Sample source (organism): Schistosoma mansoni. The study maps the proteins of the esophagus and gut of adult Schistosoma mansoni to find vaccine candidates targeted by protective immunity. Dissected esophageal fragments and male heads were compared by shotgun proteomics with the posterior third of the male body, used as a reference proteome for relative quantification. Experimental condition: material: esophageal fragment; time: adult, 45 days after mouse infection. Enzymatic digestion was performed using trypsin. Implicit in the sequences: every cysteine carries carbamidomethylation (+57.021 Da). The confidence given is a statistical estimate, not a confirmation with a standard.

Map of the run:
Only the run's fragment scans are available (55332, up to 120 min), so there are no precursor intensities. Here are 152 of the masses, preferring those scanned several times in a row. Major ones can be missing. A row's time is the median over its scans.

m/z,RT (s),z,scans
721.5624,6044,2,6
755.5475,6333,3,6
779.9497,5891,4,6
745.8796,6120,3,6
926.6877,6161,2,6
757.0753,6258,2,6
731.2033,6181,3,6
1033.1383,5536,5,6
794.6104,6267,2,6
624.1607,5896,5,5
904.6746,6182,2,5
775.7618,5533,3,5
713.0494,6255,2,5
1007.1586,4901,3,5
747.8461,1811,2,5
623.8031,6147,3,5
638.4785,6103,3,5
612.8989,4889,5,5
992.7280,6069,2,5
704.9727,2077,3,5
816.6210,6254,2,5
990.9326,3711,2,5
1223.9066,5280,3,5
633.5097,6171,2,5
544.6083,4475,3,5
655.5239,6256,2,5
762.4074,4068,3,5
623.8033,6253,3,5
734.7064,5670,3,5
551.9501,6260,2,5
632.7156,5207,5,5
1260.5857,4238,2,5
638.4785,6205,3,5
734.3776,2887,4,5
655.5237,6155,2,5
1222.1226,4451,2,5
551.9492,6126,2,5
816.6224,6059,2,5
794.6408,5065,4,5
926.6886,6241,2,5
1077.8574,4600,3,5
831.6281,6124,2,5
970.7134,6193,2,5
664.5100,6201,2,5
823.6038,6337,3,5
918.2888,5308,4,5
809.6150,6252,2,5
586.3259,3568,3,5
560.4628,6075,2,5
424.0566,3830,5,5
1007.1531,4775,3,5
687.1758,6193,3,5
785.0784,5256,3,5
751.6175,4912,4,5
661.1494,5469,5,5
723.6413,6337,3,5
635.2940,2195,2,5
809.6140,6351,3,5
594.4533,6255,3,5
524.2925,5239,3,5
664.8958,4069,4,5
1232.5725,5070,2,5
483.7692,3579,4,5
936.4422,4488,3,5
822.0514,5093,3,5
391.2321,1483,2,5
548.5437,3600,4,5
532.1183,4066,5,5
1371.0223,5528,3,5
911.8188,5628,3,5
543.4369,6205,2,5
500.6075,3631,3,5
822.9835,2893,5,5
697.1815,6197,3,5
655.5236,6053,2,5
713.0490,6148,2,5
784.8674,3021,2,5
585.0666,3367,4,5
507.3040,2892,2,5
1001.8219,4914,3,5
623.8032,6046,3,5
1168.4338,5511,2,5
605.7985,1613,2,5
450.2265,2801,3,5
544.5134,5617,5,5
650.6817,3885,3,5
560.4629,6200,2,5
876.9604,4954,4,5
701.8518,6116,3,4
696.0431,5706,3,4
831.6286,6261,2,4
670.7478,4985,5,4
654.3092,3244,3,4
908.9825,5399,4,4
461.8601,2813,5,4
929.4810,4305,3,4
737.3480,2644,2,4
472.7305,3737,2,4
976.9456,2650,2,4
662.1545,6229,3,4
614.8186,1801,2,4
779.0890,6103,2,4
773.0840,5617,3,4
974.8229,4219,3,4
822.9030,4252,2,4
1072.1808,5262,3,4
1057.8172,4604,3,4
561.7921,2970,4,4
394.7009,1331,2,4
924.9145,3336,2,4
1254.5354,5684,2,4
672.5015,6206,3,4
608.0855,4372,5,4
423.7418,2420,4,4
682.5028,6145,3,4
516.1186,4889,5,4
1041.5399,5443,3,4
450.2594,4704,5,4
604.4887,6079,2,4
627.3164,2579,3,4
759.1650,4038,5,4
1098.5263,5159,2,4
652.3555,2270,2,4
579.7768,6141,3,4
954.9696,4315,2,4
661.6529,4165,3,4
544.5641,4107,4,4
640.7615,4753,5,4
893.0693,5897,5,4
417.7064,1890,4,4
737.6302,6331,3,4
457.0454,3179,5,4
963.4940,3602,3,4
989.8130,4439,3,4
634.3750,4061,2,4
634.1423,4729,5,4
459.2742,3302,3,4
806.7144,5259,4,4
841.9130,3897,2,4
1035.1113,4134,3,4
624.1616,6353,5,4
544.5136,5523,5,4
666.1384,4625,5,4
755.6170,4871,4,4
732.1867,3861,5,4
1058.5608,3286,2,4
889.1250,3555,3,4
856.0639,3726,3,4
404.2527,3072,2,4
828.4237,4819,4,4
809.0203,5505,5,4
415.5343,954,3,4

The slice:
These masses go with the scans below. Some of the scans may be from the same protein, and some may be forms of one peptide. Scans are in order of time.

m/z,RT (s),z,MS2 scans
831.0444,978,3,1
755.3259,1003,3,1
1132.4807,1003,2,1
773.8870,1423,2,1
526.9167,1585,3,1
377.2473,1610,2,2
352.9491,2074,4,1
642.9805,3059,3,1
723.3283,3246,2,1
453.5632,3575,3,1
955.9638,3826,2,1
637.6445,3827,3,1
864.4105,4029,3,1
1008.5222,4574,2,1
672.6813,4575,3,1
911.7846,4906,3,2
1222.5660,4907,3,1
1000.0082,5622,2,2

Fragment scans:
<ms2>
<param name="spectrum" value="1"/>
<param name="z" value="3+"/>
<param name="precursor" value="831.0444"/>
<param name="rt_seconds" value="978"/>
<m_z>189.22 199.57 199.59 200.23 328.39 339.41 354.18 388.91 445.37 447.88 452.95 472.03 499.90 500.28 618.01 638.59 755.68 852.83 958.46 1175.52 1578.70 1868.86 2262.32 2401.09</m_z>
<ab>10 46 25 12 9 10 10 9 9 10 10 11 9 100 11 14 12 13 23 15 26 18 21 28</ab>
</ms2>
Leading candidate: VKREDEDTSDQTETDQNPQQK (confidence 0.60) / something else (confidence 0.40)
Annotation: 354.18 -> int(PQQ); 500.28 -> y4; 958.46 -> y8; 1175.52 -> b10

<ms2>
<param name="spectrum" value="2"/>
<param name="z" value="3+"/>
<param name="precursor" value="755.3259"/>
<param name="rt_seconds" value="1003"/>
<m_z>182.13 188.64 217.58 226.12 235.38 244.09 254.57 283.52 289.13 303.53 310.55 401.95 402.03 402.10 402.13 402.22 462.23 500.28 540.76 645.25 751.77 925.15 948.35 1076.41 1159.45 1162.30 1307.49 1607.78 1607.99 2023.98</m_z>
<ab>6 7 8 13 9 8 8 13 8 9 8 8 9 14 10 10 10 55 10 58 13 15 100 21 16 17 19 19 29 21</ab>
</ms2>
Leading candidate: REDEDTSDQTETDQNPQQK (confidence 0.60) / something else (confidence 0.40)
Annotation: 226.12 -> int(PQ); 244.09 -> int(DQ); 500.28 -> y4; 645.25 -> b5; 948.35 -> b8; 1076.41 -> b9; 1159.45 -> b10-H2O

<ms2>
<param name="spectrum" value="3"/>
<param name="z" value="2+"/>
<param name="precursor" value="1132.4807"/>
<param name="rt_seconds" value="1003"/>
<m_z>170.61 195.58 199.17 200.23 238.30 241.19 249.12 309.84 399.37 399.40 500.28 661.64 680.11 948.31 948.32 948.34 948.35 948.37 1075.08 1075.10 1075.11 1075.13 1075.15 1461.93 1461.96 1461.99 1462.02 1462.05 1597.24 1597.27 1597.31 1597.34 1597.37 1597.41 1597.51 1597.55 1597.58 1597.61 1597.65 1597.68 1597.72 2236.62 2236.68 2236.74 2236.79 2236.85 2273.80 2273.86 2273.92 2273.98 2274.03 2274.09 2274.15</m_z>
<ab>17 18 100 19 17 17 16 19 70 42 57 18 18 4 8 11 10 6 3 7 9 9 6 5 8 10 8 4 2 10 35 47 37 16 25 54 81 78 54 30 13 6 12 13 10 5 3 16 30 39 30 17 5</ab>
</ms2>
Leading candidate: REDEDTSDQTETDQNPQQK (confidence 0.60) / something else (confidence 0.40)
Annotation: 500.28 -> y4; 948.35 -> b8

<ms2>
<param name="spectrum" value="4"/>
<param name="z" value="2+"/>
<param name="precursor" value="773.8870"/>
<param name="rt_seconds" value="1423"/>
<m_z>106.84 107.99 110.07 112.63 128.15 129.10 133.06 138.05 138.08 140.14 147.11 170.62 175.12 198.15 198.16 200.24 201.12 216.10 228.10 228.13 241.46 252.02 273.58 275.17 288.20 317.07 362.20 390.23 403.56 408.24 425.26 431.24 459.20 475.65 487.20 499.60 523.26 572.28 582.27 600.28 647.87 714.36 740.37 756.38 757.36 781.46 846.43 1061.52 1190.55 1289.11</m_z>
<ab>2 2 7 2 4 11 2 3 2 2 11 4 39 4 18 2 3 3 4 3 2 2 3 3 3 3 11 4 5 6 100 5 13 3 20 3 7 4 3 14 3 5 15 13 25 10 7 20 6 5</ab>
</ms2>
Leading candidate: none found

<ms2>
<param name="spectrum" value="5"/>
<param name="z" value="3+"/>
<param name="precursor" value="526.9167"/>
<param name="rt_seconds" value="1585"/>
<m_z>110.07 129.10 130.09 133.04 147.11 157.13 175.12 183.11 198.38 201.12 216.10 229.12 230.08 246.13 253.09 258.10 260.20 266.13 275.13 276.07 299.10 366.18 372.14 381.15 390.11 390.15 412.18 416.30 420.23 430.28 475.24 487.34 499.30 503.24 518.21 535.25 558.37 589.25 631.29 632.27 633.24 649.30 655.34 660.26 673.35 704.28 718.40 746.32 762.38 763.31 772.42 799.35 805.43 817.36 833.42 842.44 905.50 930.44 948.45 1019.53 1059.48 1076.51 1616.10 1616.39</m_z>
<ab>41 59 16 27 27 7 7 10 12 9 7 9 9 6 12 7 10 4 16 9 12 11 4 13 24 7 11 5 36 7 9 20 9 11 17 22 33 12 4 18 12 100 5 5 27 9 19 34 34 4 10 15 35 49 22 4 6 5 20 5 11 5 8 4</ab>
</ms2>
Leading candidate: LDHHQDAINDCLK (confidence 0.99)
Annotation: 110.07 -> imm. H; 129.10 -> y1-H2O; 130.09 -> y1-NH3; 133.04 -> imm. C(cam); 147.11 -> y1; 201.12 -> a2; 229.12 -> b2; 230.08 -> int(ND); 253.09 -> int(DH); 260.20 -> y2; 266.13 -> int(HQ); 275.13 -> int(HH); 276.07 -> int(DC); 366.18 -> b3; 381.15 -> int(HQD); 390.11 -> int(NDC); 390.15 -> int(DHH); 420.23 -> y3; 475.24 -> a4; 503.24 -> b4; 518.21 -> int(DHHQ); 535.25 -> y4; 631.29 -> b5; 632.27 -> y5-NH3; 649.30 -> y5; 746.32 -> b6; 762.38 -> y6; 799.35 -> b7-H2O; 817.36 -> b7; 833.42 -> y7; 930.44 -> b8; 948.45 -> y8; 1059.48 -> y9-NH3; 1076.51 -> y9
Probable second peptide in the scan: KLSQTDVSCAALRK/3 at m/z 526.29, with 416.30 -> y3; 487.34 -> y4; 558.37 -> y5; 673.35 -> b6; 718.40 -> y6; 772.42 -> b7; 805.43 -> y7; 1019.53 -> y9

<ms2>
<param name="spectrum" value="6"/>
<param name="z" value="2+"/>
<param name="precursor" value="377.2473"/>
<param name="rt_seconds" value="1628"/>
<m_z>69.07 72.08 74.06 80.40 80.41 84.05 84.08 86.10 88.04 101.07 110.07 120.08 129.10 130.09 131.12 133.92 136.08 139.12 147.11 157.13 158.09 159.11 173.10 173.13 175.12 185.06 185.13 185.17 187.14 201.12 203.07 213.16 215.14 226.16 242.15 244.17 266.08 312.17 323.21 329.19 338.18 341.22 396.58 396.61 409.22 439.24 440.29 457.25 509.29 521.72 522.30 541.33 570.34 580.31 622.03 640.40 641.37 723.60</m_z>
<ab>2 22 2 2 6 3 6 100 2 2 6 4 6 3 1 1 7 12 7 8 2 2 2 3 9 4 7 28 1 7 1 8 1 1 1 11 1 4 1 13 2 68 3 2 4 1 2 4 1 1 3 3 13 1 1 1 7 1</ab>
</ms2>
Leading candidate: LVTVPPK (confidence 0.99)
Annotation: 72.08 -> imm. V; 74.06 -> imm. T; 84.08 -> imm. K-NH3; 86.10 -> imm. L/I; 129.10 -> y1-H2O; 130.09 -> y1-NH3; 147.11 -> y1; 173.13 -> int(VT-CO); 185.17 -> a2; 201.12 -> int(VT); 213.16 -> b2; 226.16 -> y2-H2O; 244.17 -> y2; 323.21 -> y3-H2O; 341.22 -> y3; 440.29 -> y4; 541.33 -> y5; 640.40 -> y6
Probable second peptide in the scan: IALQPGR/2 at m/z 377.73, with 175.12 -> y1; 185.13 -> b2; 329.19 -> y3; 457.25 -> y4; 570.34 -> y5; 641.37 -> y6

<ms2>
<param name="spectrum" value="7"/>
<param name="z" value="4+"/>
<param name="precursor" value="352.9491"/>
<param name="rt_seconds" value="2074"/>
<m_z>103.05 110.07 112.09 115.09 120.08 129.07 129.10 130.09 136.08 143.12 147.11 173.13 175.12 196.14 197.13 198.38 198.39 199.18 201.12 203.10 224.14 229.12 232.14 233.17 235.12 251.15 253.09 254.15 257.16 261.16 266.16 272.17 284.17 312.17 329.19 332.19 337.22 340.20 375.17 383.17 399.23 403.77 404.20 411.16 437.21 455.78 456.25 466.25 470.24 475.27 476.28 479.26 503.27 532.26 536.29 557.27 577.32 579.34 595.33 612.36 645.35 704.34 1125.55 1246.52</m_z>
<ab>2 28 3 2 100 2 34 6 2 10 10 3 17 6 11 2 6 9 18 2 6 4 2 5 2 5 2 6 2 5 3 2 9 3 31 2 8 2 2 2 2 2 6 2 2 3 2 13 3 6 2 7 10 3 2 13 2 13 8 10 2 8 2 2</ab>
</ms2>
Leading candidate: KQM[+15.9949]VVDILHPGR (confidence 0.99)
Annotation: 110.07 -> imm. H; 112.09 -> imm. R-NH3; 120.08 -> b2-H2O++; 175.12 -> y1; 201.12 -> int(DI-CO); 229.12 -> int(DI); 232.14 -> y2; 235.12 -> int(HP); 251.15 -> int(LH); 257.16 -> b2; 312.17 -> y3-NH3; 329.19 -> y3; 340.20 -> b3-CH4SO; 375.17 -> int(QM[+15.9949]V); 404.20 -> b3; 466.25 -> y4; 475.27 -> a4; 479.26 -> int(DILH); 503.27 -> b4; 579.34 -> y5

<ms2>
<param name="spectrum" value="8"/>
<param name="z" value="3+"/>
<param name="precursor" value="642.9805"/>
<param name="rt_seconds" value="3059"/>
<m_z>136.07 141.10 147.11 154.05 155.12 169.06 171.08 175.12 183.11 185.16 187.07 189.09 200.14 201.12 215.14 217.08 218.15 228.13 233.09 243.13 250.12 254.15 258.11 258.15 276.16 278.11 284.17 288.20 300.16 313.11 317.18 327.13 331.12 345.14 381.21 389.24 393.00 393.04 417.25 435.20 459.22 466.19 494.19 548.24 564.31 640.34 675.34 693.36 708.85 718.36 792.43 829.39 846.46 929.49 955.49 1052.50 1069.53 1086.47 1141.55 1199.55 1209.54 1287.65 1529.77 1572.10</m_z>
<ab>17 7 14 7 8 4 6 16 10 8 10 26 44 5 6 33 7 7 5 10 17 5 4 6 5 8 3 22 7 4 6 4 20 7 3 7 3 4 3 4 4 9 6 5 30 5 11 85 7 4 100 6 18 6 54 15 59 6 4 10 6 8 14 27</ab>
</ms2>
Leading candidate: NIQESFNTM[+15.9949]SEQLLEK (confidence 0.90)
Annotation: 147.11 -> y1; 200.14 -> a2; 228.13 -> b2; 258.15 -> y2-H2O; 276.16 -> y2; 389.24 -> y3; 846.46 -> y7

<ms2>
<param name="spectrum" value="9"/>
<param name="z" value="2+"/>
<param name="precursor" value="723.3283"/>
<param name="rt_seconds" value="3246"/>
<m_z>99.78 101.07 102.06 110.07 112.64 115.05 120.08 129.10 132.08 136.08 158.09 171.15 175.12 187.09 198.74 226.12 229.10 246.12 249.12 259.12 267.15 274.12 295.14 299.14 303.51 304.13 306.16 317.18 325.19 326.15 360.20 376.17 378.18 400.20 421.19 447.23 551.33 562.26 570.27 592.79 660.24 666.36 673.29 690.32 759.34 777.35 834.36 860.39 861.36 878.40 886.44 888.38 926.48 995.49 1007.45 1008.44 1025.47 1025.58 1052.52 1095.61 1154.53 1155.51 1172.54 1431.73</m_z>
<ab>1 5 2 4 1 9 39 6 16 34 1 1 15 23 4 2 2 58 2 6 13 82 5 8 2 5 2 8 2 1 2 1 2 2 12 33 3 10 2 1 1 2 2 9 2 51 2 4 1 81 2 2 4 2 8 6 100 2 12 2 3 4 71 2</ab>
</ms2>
Leading candidate: SWFFTSQDSGQR (confidence 0.99)
Annotation: 101.07 -> imm. Q; 120.08 -> imm. F; 158.09 -> y1-NH3; 175.12 -> y1; 246.12 -> a2; 249.12 -> int(FT); 267.15 -> int(FF-CO); 274.12 -> b2; 295.14 -> int(FF); 360.20 -> y3; 421.19 -> b3; 447.23 -> y4; 562.26 -> y5; 673.29 -> y6-NH3; 690.32 -> y6; 759.34 -> y7-H2O; 777.35 -> y7; 860.39 -> y8-H2O; 878.40 -> y8; 1007.45 -> y9-H2O; 1008.44 -> y9-NH3; 1025.47 -> y9; 1154.53 -> y10-H2O; 1155.51 -> y10-NH3; 1172.54 -> y10

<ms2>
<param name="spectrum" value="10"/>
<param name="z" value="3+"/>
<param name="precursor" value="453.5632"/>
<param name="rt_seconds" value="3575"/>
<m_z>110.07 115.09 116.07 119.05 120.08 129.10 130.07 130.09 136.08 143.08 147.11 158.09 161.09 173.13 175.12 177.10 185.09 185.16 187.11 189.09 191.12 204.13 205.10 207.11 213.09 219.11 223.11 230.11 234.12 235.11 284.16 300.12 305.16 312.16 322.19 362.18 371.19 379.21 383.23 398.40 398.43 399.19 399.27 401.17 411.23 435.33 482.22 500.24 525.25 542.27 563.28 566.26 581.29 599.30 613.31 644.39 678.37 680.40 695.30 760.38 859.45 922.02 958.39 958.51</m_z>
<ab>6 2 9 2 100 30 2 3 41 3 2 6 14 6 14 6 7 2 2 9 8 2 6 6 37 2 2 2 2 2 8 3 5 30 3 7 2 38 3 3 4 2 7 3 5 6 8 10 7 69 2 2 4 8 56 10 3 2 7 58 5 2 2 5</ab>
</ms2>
Leading candidate: TSPDVVFAYGFR (confidence 0.99)
Annotation: 120.08 -> imm. F; 136.08 -> imm. Y; 158.09 -> y1-NH3; 161.09 -> a2; 175.12 -> y1; 177.10 -> int(GF-CO); 185.09 -> int(SP); 189.09 -> b2; 191.12 -> int(FA-CO); 205.10 -> int(GF); 207.11 -> int(AY-CO); 213.09 -> int(PD); 219.11 -> int(FA); 235.11 -> int(AY); 300.12 -> int(SPD); 305.16 -> y2-NH3; 312.16 -> int(PDV); 322.19 -> y2; 362.18 -> y3-NH3; 379.21 -> y3; 399.19 -> int(SPDV); 401.17 -> b4; 411.23 -> int(PDVV); 482.22 -> b5-H2O; 500.24 -> b5; 525.25 -> y4-NH3; 542.27 -> y4; 581.29 -> b6-H2O; 599.30 -> b6; 613.31 -> y5; 760.38 -> y6; 859.45 -> y7; 958.51 -> y8

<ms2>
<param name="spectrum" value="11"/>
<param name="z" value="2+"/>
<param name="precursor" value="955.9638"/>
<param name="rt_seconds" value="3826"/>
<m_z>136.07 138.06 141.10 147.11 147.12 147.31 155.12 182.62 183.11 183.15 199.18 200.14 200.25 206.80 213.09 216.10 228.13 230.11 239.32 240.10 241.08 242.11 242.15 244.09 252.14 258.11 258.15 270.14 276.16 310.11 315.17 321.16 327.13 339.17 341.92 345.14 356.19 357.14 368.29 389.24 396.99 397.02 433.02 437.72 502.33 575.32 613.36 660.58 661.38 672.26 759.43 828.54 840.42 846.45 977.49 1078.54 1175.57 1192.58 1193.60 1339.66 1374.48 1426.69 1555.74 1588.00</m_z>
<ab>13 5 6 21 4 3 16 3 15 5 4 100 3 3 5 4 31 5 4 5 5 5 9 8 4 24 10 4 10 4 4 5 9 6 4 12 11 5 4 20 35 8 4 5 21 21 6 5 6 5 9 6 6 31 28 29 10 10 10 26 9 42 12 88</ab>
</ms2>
Compared with scan 8, the neutral mass is about 16.01 Da lighter. Recurring here: that scan's b2, y1, y2, y3 and y7.
Leading candidate: NIQESFNTMSEQLLEK (confidence 0.99)
Annotation: 147.11 -> y1; 200.14 -> a2; 216.10 -> int(NT); 228.13 -> b2; 230.11 -> int(QE-CO); 240.10 -> int(QE-H2O); 242.15 -> int(IQ); 258.11 -> int(QE); 258.15 -> y2-H2O; 276.16 -> y2; 327.13 -> int(QES-H2O); 339.17 -> b3-NH3; 345.14 -> int(QES); 356.19 -> b3; 389.24 -> y3; 502.33 -> y4; 613.36 -> y5-NH3; 759.43 -> y6; 846.45 -> y7; 977.49 -> y8; 1078.54 -> y9; 1175.57 -> y10-NH3; 1192.58 -> y10; 1339.66 -> y11; 1426.69 -> y12; 1555.74 -> y13

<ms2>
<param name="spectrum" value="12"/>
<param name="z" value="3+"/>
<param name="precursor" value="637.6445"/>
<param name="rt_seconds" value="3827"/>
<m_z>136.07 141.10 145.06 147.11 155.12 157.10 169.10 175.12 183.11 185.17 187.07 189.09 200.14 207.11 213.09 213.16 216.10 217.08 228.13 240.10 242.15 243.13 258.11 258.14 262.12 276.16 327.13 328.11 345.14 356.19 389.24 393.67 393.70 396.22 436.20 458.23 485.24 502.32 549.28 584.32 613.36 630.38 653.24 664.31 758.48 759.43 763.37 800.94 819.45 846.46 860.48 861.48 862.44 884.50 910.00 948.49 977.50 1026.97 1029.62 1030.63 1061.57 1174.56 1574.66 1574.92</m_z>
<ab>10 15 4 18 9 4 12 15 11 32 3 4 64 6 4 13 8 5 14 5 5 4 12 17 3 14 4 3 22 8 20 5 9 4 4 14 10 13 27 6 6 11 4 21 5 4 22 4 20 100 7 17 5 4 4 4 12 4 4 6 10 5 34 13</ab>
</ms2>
Same neutral mass as scan 11, in a different charge state and at about the same time. Recurring here: scan 11's b3, y1, y2, y3, y4, y6, y7 and y8.
Leading candidate: NIQESFNTMSEQLLEK (confidence 0.99)
Annotation: 147.11 -> y1; 189.09 -> int(ES-CO); 200.14 -> a2; 216.10 -> int(NT); 217.08 -> int(ES); 228.13 -> b2; 240.10 -> int(QE-H2O); 242.15 -> int(IQ); 243.13 -> int(LE); 258.11 -> int(QE); 258.14 -> y2-H2O; 262.12 -> int(FN); 276.16 -> y2; 327.13 -> int(QES-H2O); 345.14 -> int(QES); 356.19 -> b3; 389.24 -> y3; 458.23 -> int(IQES); 485.24 -> b4; 502.32 -> y4; 613.36 -> y5-NH3; 630.38 -> y5; 759.43 -> y6; 846.46 -> y7; 977.50 -> y8

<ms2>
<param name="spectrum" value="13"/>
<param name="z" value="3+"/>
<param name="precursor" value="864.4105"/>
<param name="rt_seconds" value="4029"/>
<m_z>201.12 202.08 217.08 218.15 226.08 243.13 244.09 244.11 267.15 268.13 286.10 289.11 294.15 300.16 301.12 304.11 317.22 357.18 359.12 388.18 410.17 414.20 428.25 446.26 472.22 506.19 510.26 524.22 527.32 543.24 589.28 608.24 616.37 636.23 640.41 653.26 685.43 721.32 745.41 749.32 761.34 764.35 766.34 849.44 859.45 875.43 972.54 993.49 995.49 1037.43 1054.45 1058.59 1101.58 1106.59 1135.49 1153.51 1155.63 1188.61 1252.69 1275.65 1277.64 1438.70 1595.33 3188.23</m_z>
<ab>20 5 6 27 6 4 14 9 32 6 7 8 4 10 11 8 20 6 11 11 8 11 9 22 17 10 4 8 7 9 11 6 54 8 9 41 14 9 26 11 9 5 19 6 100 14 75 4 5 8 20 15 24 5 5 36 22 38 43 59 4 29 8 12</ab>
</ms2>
Leading candidate: FFDNEISSNVYSSEINEGLEVAK (confidence 0.99)
Annotation: 201.12 -> y2-NH3; 202.08 -> int(SN); 217.08 -> int(SE); 218.15 -> y2; 226.08 -> int(NE-H2O); 243.13 -> int(EI); 244.09 -> int(NE); 267.15 -> a2; 286.10 -> int(SSE-H2O); 289.11 -> int(SSN); 300.16 -> int(EGL); 301.12 -> int(NEG); 304.11 -> int(SSE); 317.22 -> y3; 357.18 -> int(NEI); 359.12 -> int(DNE); 388.18 -> int(SSNV); 410.17 -> b3; 414.20 -> int(INEG); 428.25 -> y4-H2O; 446.26 -> y4; 506.19 -> int(FDNE); 524.22 -> b4; 616.37 -> y6; 636.23 -> b5-NH3; 653.26 -> b5; 745.41 -> y7; 749.32 -> b6-NH3; 766.34 -> b6; 859.45 -> y8; 972.54 -> y9; 1054.45 -> b9; 1101.58 -> y10; 1153.51 -> b10; 1188.61 -> y11; 1275.65 -> y12; 1438.70 -> y13

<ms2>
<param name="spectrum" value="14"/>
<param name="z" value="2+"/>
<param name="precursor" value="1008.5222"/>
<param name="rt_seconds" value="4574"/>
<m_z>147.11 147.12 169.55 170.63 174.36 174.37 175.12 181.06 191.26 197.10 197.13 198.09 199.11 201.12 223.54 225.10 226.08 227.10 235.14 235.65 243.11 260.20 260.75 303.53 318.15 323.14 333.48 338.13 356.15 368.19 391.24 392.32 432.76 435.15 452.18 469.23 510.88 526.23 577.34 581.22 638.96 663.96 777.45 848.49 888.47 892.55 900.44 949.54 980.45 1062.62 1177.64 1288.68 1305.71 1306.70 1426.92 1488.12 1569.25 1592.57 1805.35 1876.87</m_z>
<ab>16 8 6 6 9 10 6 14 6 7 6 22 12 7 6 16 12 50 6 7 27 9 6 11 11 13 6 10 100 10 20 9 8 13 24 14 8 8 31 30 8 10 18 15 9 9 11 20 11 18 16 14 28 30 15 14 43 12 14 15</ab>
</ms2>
Leading candidate: QNPEEIQDLTASISVMLK (confidence 0.99)
Annotation: 147.11 -> y1; 225.10 -> b2-H2O; 226.08 -> b2-NH3; 243.11 -> b2; 260.20 -> y2; 318.15 -> int(SVM); 323.14 -> b3-NH3; 338.13 -> int(PEE-H2O); 356.15 -> int(PEE); 391.24 -> y3; 452.18 -> b4-NH3; 469.23 -> int(PEEI); 577.34 -> y5; 581.22 -> b5-NH3; 777.45 -> y7; 848.49 -> y8; 949.54 -> y9; 1062.62 -> y10; 1177.64 -> y11; 1288.68 -> y12-NH3; 1305.71 -> y12

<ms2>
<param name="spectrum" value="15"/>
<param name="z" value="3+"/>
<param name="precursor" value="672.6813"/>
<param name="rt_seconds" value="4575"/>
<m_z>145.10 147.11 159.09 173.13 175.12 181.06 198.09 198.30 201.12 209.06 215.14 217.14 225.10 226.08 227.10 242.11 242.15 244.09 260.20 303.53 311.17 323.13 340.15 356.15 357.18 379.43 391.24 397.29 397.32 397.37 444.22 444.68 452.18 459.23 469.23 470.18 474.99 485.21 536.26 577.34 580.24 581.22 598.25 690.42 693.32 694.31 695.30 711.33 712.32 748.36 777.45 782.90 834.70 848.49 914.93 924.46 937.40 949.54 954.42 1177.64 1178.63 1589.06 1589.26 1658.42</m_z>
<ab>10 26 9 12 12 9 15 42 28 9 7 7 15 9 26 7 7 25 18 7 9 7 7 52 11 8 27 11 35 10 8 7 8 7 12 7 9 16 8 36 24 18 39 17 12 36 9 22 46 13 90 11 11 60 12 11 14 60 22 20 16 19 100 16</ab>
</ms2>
Same neutral mass as scan 14, in a different charge state and at about the same time. Shared peaks include scan 14's y1, y2, y3, y5, y7, y8, y9 and y11.
Leading candidate: QNPEEIQDLTASISVMLK (confidence 0.99)
Annotation: 147.11 -> y1; 173.13 -> int(SI-CO); 201.12 -> int(SI); 215.14 -> int(LT); 225.10 -> b2-H2O; 226.08 -> b2-NH3; 227.10 -> int(PE); 242.15 -> int(IQ); 244.09 -> int(QD); 260.20 -> y2; 323.13 -> b3-NH3; 356.15 -> int(PEE); 357.18 -> int(IQD); 391.24 -> y3; 452.18 -> b4-NH3; 469.23 -> int(PEEI); 470.18 -> int(NPEE); 577.34 -> y5; 580.24 -> b5-H2O; 581.22 -> b5-NH3; 598.25 -> b5; 690.42 -> y6; 693.32 -> b6-H2O; 694.31 -> b6-NH3; 711.33 -> b6; 712.32 -> int(PEEIQD); 777.45 -> y7; 848.49 -> y8; 949.54 -> y9; 954.42 -> b8; 1177.64 -> y11

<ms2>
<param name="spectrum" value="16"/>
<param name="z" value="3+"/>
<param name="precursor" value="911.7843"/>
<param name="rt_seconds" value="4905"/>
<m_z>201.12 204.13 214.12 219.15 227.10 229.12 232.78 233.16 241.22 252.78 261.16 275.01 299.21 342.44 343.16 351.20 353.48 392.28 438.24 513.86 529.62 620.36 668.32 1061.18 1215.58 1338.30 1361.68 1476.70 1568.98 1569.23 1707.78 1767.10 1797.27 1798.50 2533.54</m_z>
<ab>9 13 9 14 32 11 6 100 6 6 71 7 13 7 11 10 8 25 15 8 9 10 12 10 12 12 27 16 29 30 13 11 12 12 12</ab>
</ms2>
Leading candidate: IFVGGIDPEVTEDQIREYFSSFGK (confidence 0.90)
Annotation: 201.12 -> int(VT); 204.13 -> y2; 214.12 -> int(VGG); 227.10 -> int(PE); 229.12 -> int(ID); 233.16 -> a2; 261.16 -> b2; 343.16 -> int(GGID); 351.20 -> y3; 438.24 -> y4; 1361.68 -> y11; 1476.70 -> y12

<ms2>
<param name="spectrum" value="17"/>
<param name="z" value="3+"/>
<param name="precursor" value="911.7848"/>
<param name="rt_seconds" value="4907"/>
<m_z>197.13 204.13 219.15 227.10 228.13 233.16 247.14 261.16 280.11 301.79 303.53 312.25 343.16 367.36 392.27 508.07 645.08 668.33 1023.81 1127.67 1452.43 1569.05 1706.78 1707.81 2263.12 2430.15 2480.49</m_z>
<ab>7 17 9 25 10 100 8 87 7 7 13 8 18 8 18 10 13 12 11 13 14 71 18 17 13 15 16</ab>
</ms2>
Leading candidate: IFVGGIDPEVTEDQIREYFSSFGK (confidence 0.60) / something else (confidence 0.40)
Annotation: 204.13 -> y2; 228.13 -> int(GGI); 233.16 -> a2; 261.16 -> b2; 343.16 -> int(GGID); 1706.78 -> y14

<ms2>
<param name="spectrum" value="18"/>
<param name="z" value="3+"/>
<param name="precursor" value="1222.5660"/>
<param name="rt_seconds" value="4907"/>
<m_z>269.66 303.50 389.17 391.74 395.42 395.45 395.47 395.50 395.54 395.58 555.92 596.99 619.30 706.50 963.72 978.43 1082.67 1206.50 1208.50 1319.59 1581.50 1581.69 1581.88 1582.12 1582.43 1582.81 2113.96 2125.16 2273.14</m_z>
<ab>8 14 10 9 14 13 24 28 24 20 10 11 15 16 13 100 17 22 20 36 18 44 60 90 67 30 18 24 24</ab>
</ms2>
Leading candidate: LKNSSDNTQSSGLFSGFDLNSFLNNPMMQNMAR (confidence 0.60) / something else (confidence 0.40)
Annotation: 619.30 -> y5; 978.43 -> y8; 1206.50 -> y10; 1319.59 -> y11

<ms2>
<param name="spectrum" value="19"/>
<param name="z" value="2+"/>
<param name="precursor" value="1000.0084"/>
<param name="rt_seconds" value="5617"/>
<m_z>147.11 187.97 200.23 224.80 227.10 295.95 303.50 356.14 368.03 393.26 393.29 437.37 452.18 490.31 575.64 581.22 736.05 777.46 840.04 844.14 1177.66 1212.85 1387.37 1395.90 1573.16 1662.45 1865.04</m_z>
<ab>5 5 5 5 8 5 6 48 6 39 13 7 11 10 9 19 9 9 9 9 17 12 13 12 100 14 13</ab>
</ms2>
Against scan 15, this peptide measures about 17.02 Da lighter. Recurring here: that scan's y7 and y11. Shifted by that mass: that scan's b5 to 581.22.
Leading candidate: [-17.0265]-QNPEEIQDLTASISVMLK (confidence 0.90)
Annotation: 452.18 -> b4; 490.31 -> y4; 581.22 -> b5; 777.46 -> y7; 1177.66 -> y11

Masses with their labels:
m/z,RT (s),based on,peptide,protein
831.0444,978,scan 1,VKREDEDTSDQTETDQNPQQK (uncertain),"Translocation associated membrane protein,putative (G4LUW4), if the peptide is right"
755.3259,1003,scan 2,REDEDTSDQTETDQNPQQK (uncertain),"Translocation associated membrane protein,putative (G4LUW4), if the peptide is right"
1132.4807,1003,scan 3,REDEDTSDQTETDQNPQQK (uncertain),"Translocation associated membrane protein,putative (G4LUW4), if the peptide is right"
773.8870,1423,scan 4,unlabelled,-
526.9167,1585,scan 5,LDHHQDAINDCLK,Putative heat shock protein 70 (Hsp70)-interacting protein (A0A3Q0KH17)
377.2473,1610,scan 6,LVTVPPK,40S ribosomal protein S24 (G4VLN8)
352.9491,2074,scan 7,KQM[+15.9949]VVDILHPGR,40S ribosomal protein S24 (G4VLN8)
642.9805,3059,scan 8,NIQESFNTM[+15.9949]SEQLLEK,HAMP domain-containing protein (A0A5K4F9F2)
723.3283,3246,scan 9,SWFFTSQDSGQR,"Translocation associated membrane protein,putative (G4LUW4)"
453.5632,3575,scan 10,TSPDVVFAYGFR,40S ribosomal protein S24 (G4VLN8)
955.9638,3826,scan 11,NIQESFNTMSEQLLEK,HAMP domain-containing protein (A0A5K4F9F2)
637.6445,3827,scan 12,NIQESFNTMSEQLLEK,HAMP domain-containing protein (A0A5K4F9F2)
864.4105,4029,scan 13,FFDNEISSNVYSSEINEGLEVAK,Putative heat shock protein 70 (Hsp70)-interacting protein (A0A3Q0KH17)
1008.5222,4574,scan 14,QNPEEIQDLTASISVMLK,HAMP domain-containing protein (A0A5K4F9F2)
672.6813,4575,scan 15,QNPEEIQDLTASISVMLK,HAMP domain-containing protein (A0A5K4F9F2)
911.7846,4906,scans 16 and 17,IFVGGIDPEVTEDQIREYFSSFGK,"Heterogeneous nuclear ribonucleoprotein,putative (G4LYB8)"
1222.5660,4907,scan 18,LKNSSDNTQSSGLFSGFDLNSFLNNPMMQNMAR (uncertain),"Putative heat shock protein 70 (Hsp70)-interacting protein (A0A3Q0KH17), if the peptide is right"
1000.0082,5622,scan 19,[-17.0265]-QNPEEIQDLTASISVMLK,HAMP domain-containing protein (A0A5K4F9F2)

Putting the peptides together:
- Scans 5 and 13: 2 peptides of Putative heat shock protein 70 (Hsp70)-interacting protein (A0A3Q0KH17). These scans cover residues 14-36 and 130-142 of its 350 residues. Scan 18 may belong here too.
- Scans 6, 7 and 10: 3 peptides of 40S ribosomal protein S24 (G4VLN8). These scans cover residues 21-32, 50-61 and 96-102 of its 129 residues.
- Scans 8, 11, 12, 14, 15 and 19: 2 peptides of HAMP domain-containing protein (A0A5K4F9F2). These scans cover residues 14-47 of its 85 residues.